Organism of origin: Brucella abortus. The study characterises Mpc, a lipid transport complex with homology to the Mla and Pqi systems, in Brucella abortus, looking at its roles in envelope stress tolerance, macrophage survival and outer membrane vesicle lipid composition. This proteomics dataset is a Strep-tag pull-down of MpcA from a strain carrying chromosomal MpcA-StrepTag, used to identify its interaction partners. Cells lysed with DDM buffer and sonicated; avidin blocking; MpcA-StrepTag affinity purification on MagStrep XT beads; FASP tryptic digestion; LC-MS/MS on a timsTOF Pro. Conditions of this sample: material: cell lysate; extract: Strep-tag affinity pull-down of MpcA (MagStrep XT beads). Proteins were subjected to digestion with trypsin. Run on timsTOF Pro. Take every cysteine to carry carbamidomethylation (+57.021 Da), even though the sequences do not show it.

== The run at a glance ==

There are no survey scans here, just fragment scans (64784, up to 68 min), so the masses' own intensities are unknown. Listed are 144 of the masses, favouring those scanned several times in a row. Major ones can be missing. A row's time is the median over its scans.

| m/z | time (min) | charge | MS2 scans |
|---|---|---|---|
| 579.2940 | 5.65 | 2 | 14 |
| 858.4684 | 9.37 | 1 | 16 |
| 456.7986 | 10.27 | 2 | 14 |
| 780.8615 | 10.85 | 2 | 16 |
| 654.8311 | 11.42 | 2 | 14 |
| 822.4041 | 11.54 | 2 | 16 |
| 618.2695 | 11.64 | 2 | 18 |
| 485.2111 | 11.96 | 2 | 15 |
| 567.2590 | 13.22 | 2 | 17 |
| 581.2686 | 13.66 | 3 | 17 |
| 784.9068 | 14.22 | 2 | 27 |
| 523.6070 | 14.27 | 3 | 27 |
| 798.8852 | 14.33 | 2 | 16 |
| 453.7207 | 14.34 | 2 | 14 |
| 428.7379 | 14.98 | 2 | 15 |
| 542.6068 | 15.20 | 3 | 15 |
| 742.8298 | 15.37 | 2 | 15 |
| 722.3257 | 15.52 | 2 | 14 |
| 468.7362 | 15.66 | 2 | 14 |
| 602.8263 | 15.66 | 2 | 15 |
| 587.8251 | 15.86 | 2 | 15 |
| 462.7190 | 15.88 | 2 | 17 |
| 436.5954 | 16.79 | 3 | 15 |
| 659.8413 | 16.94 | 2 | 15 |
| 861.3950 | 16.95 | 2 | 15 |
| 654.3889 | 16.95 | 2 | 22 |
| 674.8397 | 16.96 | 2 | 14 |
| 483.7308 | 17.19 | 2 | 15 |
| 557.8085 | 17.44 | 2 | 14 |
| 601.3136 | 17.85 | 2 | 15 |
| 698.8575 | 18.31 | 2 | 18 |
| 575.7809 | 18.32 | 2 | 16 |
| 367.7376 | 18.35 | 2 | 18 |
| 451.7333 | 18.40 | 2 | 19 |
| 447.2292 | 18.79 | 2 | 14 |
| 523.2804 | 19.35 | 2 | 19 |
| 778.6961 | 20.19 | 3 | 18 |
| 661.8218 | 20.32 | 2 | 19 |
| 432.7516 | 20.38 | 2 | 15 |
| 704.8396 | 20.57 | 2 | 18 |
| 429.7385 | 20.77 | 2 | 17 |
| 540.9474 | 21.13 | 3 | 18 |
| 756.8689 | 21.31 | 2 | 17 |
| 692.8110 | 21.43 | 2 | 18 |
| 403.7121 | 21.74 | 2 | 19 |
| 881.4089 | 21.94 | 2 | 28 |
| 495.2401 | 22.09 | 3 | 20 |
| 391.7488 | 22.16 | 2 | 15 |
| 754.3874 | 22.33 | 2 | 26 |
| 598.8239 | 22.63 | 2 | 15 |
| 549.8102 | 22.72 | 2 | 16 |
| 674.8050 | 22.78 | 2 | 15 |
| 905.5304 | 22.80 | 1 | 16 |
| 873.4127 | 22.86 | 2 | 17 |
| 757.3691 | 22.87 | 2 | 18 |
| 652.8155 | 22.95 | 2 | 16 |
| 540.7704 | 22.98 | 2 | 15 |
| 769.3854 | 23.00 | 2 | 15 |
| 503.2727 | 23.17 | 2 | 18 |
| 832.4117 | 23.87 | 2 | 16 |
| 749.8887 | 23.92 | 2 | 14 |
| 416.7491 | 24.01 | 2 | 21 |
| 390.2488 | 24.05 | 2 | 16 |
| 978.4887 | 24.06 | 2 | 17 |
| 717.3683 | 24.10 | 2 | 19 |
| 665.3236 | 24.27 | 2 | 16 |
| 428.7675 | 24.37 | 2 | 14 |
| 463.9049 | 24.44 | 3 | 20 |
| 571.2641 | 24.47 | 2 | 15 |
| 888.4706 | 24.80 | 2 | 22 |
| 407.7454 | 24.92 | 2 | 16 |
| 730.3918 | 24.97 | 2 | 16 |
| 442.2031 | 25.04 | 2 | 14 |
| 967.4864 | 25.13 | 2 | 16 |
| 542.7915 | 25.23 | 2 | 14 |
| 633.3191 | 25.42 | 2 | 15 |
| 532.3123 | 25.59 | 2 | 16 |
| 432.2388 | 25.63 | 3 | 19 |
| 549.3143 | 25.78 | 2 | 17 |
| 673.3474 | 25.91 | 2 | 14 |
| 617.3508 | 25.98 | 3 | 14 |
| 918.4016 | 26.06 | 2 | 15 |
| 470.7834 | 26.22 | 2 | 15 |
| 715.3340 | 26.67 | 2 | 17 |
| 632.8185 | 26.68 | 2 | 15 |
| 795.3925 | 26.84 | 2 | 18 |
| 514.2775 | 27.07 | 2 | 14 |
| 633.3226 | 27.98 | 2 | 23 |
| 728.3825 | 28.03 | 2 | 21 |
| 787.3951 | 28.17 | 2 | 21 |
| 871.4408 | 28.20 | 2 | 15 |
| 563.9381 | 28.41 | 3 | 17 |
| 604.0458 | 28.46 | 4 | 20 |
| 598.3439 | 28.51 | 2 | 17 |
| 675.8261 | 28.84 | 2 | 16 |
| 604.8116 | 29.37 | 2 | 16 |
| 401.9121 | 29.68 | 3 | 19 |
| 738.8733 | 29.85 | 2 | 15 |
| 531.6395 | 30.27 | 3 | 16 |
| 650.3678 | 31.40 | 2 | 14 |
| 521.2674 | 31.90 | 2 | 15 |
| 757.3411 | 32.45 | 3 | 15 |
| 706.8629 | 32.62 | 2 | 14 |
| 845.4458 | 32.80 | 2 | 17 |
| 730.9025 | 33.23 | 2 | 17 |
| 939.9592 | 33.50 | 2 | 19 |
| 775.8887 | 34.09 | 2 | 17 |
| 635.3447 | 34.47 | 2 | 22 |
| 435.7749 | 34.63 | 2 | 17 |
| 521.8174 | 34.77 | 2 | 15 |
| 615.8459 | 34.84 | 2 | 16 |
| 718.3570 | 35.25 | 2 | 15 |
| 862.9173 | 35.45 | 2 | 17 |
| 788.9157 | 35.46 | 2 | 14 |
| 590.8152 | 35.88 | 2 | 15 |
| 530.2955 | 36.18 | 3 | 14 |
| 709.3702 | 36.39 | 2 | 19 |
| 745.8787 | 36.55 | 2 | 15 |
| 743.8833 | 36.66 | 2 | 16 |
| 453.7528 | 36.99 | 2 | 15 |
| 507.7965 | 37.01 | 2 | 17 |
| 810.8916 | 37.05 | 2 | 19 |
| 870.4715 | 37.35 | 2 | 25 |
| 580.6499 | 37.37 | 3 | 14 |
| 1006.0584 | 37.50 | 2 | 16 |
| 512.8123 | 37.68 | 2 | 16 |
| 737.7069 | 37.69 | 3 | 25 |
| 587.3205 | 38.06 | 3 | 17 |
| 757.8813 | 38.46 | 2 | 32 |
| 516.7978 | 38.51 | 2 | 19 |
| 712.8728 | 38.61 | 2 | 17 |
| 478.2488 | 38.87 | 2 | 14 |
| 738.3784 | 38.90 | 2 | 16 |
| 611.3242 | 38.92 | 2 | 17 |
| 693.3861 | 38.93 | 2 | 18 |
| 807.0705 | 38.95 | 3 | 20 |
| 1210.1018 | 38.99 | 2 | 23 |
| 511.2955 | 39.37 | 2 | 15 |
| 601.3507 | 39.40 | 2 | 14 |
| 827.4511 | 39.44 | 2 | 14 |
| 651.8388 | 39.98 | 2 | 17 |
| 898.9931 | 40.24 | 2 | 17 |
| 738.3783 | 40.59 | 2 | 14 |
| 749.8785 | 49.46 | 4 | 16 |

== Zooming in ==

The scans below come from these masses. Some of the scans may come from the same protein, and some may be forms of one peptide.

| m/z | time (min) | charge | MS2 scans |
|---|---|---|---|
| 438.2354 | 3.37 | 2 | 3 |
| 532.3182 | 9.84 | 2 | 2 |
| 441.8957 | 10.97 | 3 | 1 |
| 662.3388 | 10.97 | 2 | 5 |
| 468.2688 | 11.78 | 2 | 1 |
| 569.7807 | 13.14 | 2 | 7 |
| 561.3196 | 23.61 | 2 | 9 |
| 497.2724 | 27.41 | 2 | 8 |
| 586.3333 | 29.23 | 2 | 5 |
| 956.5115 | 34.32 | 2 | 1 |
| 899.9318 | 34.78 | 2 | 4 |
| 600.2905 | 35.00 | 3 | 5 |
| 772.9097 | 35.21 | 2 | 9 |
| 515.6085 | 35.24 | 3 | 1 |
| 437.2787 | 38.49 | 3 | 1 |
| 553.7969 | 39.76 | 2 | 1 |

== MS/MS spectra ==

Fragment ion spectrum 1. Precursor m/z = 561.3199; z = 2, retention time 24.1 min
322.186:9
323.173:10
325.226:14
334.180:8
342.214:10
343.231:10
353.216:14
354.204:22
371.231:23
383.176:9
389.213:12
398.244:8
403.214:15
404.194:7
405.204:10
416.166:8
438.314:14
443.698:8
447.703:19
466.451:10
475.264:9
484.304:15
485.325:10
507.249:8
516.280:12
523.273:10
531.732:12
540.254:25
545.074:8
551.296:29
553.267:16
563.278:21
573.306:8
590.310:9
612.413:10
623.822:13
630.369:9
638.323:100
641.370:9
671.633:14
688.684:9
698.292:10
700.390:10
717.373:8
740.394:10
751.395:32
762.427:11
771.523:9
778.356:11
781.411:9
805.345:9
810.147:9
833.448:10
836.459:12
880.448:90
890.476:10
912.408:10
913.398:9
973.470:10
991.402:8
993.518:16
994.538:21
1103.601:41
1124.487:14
Best candidate: KLEISGVGYR
Confidence: almost certain
Source protein: Large ribosomal subunit protein uL6 (rplF, Q57CS3)
Peaks accounted for:
638.323 → y6
880.448 → y8
751.395 → y7
551.296 → y5
371.231 → b3
354.204 → b3-NH3
993.518 → y9
484.304 → b4
353.216 → b3-H2O
343.231 → a3

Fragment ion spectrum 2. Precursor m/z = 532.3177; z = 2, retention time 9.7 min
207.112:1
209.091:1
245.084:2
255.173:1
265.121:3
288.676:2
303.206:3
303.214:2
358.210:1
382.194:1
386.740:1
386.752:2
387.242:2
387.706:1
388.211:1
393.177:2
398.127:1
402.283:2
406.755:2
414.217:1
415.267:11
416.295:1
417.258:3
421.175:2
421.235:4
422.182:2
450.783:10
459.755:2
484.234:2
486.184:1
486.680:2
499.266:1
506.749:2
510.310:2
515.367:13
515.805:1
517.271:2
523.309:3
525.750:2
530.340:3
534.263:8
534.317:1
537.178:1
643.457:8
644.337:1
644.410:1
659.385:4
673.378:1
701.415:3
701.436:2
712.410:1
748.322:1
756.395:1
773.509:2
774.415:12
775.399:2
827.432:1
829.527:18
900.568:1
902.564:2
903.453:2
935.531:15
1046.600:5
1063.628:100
Best candidate: YAGEKIVRK
Confidence: almost certain
Source protein: Large ribosomal subunit protein uL6 (rplF, Q57CS3)
Peaks accounted for:
1063.628 → precursor
829.527 → y7
515.367 → y4
415.267 → y7^2+
450.783 → y8^2+
643.457 → y5
523.309 → precursor-H2O^2+
393.177 → a4
303.214 → y2
406.755 → y7-NH3^2+
421.175 → b4
386.752 → y6^2+
402.283 → y3
207.112 → a2
900.568 → y8
644.337 → b6-H2O

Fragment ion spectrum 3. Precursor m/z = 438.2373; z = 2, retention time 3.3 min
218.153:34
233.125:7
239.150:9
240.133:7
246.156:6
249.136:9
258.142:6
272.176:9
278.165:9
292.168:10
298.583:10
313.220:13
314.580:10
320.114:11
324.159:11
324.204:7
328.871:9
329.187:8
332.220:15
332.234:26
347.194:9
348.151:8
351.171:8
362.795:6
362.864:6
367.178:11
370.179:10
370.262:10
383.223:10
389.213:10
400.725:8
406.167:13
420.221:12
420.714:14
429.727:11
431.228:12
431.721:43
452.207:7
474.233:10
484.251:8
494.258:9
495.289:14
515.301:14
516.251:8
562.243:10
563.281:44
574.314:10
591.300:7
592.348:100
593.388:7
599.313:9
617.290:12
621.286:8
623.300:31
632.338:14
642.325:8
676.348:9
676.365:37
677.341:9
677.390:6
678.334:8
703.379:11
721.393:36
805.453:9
Best candidate: GPEPYKGK
Confidence: highly likely
Source protein: Large ribosomal subunit protein uL6 (rplF, Q57CS3)
Peaks accounted for:
592.348 → y5
721.393 → y6
332.234 → y3
495.289 → y4
703.379 → y6-H2O
429.727 → precursor-NH3^2+
400.725 → y7-H2O^2+

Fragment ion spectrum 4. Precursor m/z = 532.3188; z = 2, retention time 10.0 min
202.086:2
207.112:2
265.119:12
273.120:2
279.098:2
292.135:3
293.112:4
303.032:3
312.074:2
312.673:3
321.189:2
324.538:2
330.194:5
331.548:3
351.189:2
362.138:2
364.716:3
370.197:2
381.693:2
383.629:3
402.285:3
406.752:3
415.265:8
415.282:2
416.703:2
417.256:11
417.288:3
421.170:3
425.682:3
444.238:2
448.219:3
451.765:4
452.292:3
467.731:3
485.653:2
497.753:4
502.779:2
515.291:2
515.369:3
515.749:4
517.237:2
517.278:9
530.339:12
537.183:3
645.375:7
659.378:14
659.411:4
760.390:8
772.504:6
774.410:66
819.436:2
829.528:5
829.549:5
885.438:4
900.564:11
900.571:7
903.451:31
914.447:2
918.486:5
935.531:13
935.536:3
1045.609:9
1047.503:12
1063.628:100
The same precursor as scan 2 and at about the same time. Recurring here: that scan's b4, y3, y4, y7, y7^2+ and y8.
Best candidate: YAGEKIVRK
Confidence: highly likely
Source protein: Large ribosomal subunit protein uL6 (rplF, Q57CS3)
Peaks accounted for:
1063.628 → precursor
900.564 → y8
415.265 → y7^2+
772.504 → y6
829.528 → y7
515.369 → y4
402.285 → y3
421.170 → b4
406.752 → y7-NH3^2+
207.112 → a2

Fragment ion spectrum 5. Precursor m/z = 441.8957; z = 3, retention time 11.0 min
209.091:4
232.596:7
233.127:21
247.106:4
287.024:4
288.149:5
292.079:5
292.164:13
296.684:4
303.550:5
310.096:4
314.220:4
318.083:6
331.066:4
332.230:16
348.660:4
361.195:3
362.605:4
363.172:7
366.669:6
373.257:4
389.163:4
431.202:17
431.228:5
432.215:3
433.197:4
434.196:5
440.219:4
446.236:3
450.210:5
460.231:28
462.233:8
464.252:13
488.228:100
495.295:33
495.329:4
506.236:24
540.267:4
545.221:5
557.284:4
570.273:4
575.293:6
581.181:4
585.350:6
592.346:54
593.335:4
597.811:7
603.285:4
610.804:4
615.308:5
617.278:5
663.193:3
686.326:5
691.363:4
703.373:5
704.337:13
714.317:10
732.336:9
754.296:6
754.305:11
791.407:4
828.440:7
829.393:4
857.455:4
Against scan 3, the neutral mass is about 448.21 Da heavier. Recurring here: scan 3's y3, y4 and y5.
Best candidate: EYRGPEPYKGK
Confidence: almost certain
Source protein: Large ribosomal subunit protein uL6 (rplF, Q57CS3)
Peaks accounted for:
488.228 → b4-H2O
592.346 → y5
495.295 → y4
506.236 → b4
431.202 → b3-H2O
332.230 → y3
704.337 → a6
292.164 → internal-YK
714.317 → b6-H2O
732.336 → b6
597.811 → y10^2+
575.293 → a5
366.669 → b6^2+
703.373 → y6-H2O
603.285 → b5
314.220 → y3-H2O
829.393 → b7
857.455 → y8-H2O
361.195 → y6^2+

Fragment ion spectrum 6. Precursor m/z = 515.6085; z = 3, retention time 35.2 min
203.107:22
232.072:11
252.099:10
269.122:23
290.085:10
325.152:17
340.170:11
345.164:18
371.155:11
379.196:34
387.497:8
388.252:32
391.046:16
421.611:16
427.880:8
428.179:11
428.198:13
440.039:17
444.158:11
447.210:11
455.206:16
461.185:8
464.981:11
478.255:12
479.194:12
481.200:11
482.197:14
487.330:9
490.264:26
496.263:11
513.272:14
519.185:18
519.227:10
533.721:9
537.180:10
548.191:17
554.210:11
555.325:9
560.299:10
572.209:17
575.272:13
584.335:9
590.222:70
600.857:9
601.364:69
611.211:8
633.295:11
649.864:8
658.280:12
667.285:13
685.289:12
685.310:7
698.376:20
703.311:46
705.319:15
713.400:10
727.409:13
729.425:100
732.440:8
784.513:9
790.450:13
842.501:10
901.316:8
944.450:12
Best candidate: TEQCALIQNVVAAK
Confidence: almost certain
Source protein: Invasion associated locus B family protein (BruAb1_0488, Q57EQ1)
Peaks accounted for:
729.425 → y7
590.222 → b5
601.364 → y6
703.311 → b6
388.252 → y4
519.185 → b4
572.209 → b5-H2O
685.289 → b6-H2O
944.450 → b8
842.501 → y8
487.330 → y5
584.335 → y6-NH3

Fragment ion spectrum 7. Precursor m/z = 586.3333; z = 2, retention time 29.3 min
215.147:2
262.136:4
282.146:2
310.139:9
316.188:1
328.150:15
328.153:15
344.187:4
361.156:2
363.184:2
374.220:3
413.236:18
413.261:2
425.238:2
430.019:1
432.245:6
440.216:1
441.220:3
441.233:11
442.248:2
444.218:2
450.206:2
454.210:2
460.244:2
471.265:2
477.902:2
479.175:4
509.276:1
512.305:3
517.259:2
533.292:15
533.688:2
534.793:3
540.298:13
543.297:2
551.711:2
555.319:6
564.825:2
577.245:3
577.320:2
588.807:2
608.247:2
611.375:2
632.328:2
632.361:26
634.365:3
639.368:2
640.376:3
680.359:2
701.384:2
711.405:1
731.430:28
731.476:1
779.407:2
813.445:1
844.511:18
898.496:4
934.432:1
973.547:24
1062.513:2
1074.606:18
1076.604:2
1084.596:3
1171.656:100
Best candidate: PTEIVVTGIDK
Confidence: almost certain
Source protein: Large ribosomal subunit protein uL6 (rplF, Q57CS3)
Peaks accounted for:
1171.656 → precursor
731.430 → y7
632.361 → y6
973.547 → y9
413.236 → a4
844.511 → y8
1074.606 → y10
533.292 → y5
328.150 → b3
540.298 → b5
441.233 → b4
310.139 → b3-H2O
432.245 → y4
262.136 → y2
512.305 → a5
577.320 → precursor-H2O^2+
639.368 → b6
611.375 → a6

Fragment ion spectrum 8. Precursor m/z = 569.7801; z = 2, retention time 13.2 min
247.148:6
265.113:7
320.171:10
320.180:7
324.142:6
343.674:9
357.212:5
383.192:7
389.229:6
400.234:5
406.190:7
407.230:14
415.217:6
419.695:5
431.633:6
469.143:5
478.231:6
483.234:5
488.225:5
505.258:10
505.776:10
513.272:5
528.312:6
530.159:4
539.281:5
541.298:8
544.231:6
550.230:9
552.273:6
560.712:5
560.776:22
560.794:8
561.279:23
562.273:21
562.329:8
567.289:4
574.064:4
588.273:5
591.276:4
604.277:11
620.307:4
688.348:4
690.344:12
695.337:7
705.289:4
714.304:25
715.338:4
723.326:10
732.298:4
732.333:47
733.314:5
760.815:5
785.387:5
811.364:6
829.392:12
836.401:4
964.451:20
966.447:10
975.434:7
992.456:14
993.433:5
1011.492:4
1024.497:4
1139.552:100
Relative to scan 5, this peptide measures about 185.12 Da lighter. Recurring here: that scan's b6 and b7. Shifted by that mass, divided by the ion's charge: that scan's y5 to 407.230 (y3 here), y10^2+ to 505.258 (y8^2+ here).
Best candidate: EYRGPEPYK
Confidence: almost certain
Source protein: Large ribosomal subunit protein uL6 (rplF, Q57CS3)
Peaks accounted for:
732.333 → b6
561.279 → precursor-H2O^2+ isotope
560.776 → precursor-H2O^2+
964.451 → a8
407.230 → y3
992.456 → b8
690.344 → y6
829.392 → b7
505.258 → y8^2+
975.434 → b8-NH3
406.190 → b7-H2O^2+
265.113 → a2
415.217 → y7-NH3^2+
811.364 → b7-H2O
488.225 → b4-H2O

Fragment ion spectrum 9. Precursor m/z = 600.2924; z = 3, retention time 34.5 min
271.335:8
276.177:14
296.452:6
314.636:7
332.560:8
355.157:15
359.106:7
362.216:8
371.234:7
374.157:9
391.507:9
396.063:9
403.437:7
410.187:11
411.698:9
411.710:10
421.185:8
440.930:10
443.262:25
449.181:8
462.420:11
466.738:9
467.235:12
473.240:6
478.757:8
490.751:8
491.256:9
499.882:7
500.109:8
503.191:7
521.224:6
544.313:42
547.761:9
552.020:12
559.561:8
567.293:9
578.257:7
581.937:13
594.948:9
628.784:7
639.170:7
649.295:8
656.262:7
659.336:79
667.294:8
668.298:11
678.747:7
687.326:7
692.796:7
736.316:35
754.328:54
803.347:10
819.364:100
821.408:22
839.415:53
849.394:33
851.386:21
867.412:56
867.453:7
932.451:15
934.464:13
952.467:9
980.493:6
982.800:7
Best candidate: SQHGAWSILCDTPAGAK
Confidence: highly likely
Source protein: Invasion associated locus B family protein (BruAb1_0488, Q57EQ1)
Peaks accounted for:
819.364 → y8
659.336 → y7
867.412 → b8
754.328 → b7
839.415 → a8
544.313 → y6
736.316 → b7-H2O
849.394 → b8-H2O
443.262 → y5
932.451 → y9
410.187 → y8^2+
491.256 → b9^2+ isotope
667.294 → b6
490.751 → b9^2+
980.493 → b9

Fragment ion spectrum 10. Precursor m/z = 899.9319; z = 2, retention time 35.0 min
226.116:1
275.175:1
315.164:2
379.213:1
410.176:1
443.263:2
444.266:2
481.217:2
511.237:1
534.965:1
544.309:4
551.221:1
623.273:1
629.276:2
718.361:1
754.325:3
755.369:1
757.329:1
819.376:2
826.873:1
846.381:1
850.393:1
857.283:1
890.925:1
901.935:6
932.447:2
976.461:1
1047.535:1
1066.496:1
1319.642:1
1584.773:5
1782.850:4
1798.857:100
The same neutral mass as scan 9, at another charge. Shared peaks include that scan's b7, y5, y6, y8 and y9.
Best candidate: SQHGAWSILCDTPAGAK
Confidence: highly likely
Source protein: Invasion associated locus B family protein (BruAb1_0488, Q57EQ1)
Peaks accounted for:
1798.857 → precursor
544.309 → y6
754.325 → b7
481.217 → b5
819.376 → y8
443.263 → y5
932.447 → y9
410.176 → b4
275.175 → y3
826.873 → b16^2+
890.925 → precursor-H2O^2+
850.393 → b8-NH3

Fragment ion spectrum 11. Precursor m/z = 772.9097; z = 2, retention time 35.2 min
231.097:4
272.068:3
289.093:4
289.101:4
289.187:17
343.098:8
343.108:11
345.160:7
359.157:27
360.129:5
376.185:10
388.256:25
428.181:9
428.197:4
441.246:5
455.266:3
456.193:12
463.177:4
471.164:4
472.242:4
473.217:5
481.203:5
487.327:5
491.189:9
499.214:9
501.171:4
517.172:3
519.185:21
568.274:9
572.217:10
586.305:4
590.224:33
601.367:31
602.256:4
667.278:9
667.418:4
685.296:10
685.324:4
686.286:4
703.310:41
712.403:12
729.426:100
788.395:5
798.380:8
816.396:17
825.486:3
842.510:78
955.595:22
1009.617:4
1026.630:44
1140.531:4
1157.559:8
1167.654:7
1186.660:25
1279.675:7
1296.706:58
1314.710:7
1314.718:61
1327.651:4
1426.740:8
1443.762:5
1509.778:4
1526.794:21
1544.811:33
Same neutral mass as scan 6, in a different charge state and at about the same time. The peaks in common include scan 6's b4, b5, b6, y4, y5, y6, y7 and y8.
Best candidate: TEQCALIQNVVAAK
Confidence: almost certain
Source protein: Invasion associated locus B family protein (BruAb1_0488, Q57EQ1)
Peaks accounted for:
729.426 → y7
842.510 → y8
1314.718 → y12
1026.630 → y10
703.310 → b6
1544.811 → precursor
590.224 → b5
601.367 → y6
359.157 → b3
1186.660 → y11
388.256 → y4
955.595 → y9
519.185 → b4
289.187 → y3
816.396 → b7
712.403 → y7-NH3
685.296 → b6-H2O
572.217 → b5-H2O
491.189 → a4
1426.740 → y13-NH3
1157.559 → b10
798.380 → b7-H2O
345.160 → internal-CAL
473.217 → internal-QCAL
487.327 → y5
1443.762 → y13
441.246 → internal-QNVV
788.395 → a7
501.171 → b4-H2O
686.286 → b6-NH3
231.097 → b2
1140.531 → b10-NH3
825.486 → y8-NH3

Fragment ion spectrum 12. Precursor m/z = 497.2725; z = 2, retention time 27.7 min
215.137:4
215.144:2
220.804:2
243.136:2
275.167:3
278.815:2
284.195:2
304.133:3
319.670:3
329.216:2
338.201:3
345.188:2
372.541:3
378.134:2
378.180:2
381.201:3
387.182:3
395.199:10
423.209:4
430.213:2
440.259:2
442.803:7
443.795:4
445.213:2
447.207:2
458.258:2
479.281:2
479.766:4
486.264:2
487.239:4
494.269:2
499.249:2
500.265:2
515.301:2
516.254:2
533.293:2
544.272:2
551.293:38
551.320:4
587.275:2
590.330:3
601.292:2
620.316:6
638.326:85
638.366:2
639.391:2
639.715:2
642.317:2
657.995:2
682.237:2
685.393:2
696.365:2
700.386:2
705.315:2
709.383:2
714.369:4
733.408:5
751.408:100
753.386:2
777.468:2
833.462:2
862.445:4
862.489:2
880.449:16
Compared with scan 1, the neutral mass is about 128.09 Da lighter. The peaks in common include scan 1's y5, y6, y7 and y8. Shifted by that mass: scan 1's b3 to 243.136 (b2 here).
Best candidate: LEISGVGYR
Confidence: almost certain
Source protein: Large ribosomal subunit protein uL6 (rplF, Q57CS3)
Peaks accounted for:
751.408 → y7
638.326 → y6
551.293 → y5
880.449 → y8
395.199 → y3
620.316 → y6-H2O
733.408 → y7-H2O
215.137 → a2
862.445 → y8-H2O
319.670 → y6^2+
338.201 → b3-H2O
494.269 → y4
243.136 → b2
500.265 → b5
378.180 → y3-NH3

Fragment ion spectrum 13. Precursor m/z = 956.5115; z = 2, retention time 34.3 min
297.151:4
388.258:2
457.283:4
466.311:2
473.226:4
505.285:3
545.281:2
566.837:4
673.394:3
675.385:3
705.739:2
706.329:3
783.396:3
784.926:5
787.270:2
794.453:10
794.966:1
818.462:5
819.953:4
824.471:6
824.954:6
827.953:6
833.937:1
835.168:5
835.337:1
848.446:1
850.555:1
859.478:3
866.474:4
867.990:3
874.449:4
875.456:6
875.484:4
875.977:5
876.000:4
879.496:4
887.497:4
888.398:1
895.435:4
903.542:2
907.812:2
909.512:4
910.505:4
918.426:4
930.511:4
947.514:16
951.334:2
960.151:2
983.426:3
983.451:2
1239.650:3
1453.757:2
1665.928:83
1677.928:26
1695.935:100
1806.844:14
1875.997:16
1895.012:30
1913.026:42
Best candidate: no reliable match

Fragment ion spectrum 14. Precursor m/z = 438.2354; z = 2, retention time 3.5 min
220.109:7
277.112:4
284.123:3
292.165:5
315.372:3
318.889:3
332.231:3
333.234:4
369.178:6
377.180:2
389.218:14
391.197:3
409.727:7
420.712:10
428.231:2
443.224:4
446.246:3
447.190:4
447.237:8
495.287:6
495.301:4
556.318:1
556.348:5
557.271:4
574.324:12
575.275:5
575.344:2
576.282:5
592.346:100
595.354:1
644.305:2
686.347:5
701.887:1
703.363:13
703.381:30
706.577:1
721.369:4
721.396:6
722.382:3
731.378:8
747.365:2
Same precursor as scan 3 and at about the same time. Recurring here: scan 3's y3, y4, y5 and y6.
Best candidate: GPEPYKGK
Confidence: almost certain
Source protein: Large ribosomal subunit protein uL6 (rplF, Q57CS3)
Peaks accounted for:
592.346 → y5
703.381 → y6-H2O
389.218 → internal-PYK
409.727 → y7^2+
495.287 → y4
721.396 → y6
292.165 → internal-YK
284.123 → b3
332.231 → y3

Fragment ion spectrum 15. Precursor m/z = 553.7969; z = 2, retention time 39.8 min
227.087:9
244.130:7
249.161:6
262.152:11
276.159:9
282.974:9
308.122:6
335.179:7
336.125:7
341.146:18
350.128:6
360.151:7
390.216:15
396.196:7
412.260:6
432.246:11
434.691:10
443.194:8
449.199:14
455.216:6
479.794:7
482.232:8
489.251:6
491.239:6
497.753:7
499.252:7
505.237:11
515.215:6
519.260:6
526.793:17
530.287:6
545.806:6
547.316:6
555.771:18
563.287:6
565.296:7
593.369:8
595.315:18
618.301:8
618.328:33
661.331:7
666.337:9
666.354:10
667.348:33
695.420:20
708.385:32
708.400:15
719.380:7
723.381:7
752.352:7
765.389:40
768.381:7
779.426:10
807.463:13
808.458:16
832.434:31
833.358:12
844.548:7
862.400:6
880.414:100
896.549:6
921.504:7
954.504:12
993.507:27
Best candidate: ILDFLDNTR
Confidence: almost certain
Source protein: Hypothetical membrane protein (BruAb1_0706, Q57E53)
Peaks accounted for:
880.414 → y7
765.389 → y6
618.328 → y5
993.507 → y8
390.216 → y3
505.237 → y4
862.400 → y7-H2O

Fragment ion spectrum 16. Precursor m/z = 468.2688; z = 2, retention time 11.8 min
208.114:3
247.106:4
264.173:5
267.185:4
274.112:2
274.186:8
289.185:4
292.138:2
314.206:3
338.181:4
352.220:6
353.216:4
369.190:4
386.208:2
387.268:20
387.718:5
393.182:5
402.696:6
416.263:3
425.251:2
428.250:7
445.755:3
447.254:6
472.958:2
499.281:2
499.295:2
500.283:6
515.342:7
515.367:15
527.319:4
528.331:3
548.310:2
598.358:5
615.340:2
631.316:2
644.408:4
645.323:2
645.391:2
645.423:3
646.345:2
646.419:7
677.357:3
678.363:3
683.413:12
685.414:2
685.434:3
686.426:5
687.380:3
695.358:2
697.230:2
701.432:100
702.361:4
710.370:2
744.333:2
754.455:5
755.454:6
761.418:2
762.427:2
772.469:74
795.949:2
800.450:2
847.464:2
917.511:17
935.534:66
Against scan 2, this peptide measures about 128.10 Da lighter. Moved by the same mass: that scan's y3 to 274.186 (y2 here), y4 to 387.268 (y3 here), y5 to 515.367 (y4 here), y7 to 701.432 (y6 here), y8 to 772.469 (y7 here).
Best candidate: YAGEKIVR
Confidence: almost certain
Source protein: Large ribosomal subunit protein uL6 (rplF, Q57CS3)
Peaks accounted for:
701.432 → y6
772.469 → y7
935.534 → precursor
387.268 → y3
515.367 → y4
683.413 → y6-H2O
274.186 → y2
428.250 → internal-GEKI
755.454 → y7-NH3
754.455 → y7-H2O
644.408 → y5
645.323 → b6-NH3
761.418 → b7

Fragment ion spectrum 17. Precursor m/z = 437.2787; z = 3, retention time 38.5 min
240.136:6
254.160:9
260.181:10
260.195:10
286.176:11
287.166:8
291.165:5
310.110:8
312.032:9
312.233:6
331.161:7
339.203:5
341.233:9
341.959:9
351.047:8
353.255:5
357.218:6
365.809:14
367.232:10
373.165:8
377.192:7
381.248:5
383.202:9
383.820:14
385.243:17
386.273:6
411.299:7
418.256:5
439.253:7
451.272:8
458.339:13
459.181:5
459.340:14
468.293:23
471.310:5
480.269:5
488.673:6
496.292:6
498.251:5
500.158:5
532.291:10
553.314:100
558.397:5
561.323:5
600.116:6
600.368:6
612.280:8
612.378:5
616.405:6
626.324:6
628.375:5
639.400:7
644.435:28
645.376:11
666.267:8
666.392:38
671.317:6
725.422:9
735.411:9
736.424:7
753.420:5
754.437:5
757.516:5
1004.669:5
Best candidate: RPELGLSVVVLK
Confidence: almost certain
Source protein: Invasion associated locus B family protein (BruAb1_0488, Q57EQ1)
Peaks accounted for:
553.314 → b5
666.392 → b6
644.435 → y6
468.293 → a4
385.243 → y11^3+
458.339 → y4
286.176 → internal-SVV
260.195 → y2
735.411 → b7-H2O
383.202 → b3
254.160 → b2
240.136 → b4-NH3^2+
496.292 → b4
757.516 → y7
753.420 → b7

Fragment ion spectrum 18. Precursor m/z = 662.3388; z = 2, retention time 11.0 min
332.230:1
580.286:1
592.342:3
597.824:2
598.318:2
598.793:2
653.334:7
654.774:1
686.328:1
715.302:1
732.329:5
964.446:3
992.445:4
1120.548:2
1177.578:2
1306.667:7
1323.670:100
Same neutral mass as scan 5, at another charge and at about the same time. Recurring here: scan 5's b6, y3, y5 and y10^2+.
Best candidate: EYRGPEPYKGK
Confidence: almost certain
Source protein: Large ribosomal subunit protein uL6 (rplF, Q57CS3)
Peaks accounted for:
1323.670 → precursor
653.334 → precursor-H2O^2+
732.329 → b6
992.445 → b8
592.342 → y5
1177.578 → b10
597.824 → y10^2+
1120.548 → b9
715.302 → b6-NH3
332.230 → y3
580.286 → b10-H2O^2+

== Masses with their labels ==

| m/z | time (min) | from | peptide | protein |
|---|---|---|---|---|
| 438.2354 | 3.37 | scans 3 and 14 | GPEPYKGK | rplF |
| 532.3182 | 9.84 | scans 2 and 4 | YAGEKIVRK | rplF |
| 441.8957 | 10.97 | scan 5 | EYRGPEPYKGK | rplF |
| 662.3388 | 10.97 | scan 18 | EYRGPEPYKGK | rplF |
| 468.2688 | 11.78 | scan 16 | YAGEKIVR | rplF |
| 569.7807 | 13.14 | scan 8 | EYRGPEPYK | rplF |
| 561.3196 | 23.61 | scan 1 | KLEISGVGYR | rplF |
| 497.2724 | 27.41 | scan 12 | LEISGVGYR | rplF |
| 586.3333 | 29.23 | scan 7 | PTEIVVTGIDK | rplF |
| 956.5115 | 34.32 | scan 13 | unknown | - |
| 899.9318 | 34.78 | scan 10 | SQHGAWSILCDTPAGAK | Invasion associated locus B family protein (Q57EQ1) |
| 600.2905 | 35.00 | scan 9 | SQHGAWSILCDTPAGAK | Invasion associated locus B family protein (Q57EQ1) |
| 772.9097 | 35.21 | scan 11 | TEQCALIQNVVAAK | Invasion associated locus B family protein (Q57EQ1) |
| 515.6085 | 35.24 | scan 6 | TEQCALIQNVVAAK | Invasion associated locus B family protein (Q57EQ1) |
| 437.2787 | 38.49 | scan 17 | RPELGLSVVVLK | Invasion associated locus B family protein (Q57EQ1) |
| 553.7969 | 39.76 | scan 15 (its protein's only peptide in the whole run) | ILDFLDNTR | Hypothetical membrane protein (Q57E53) (rests on one peptide) |

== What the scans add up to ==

- Scans 1, 2, 3, 4, 5, 7, 8, 12, 14, 16 and 18: 8 peptides of Large ribosomal subunit protein uL6 (rplF, Q57CS3). These scans cover residues 86-95, 128-138, 150-160 and 164-172 of its 177 residues.
- Scans 6, 9, 10, 11 and 17: 3 peptides of Invasion associated locus B family protein (BruAb1_0488, Q57EQ1). These scans cover residues 62-104 of its 198 residues.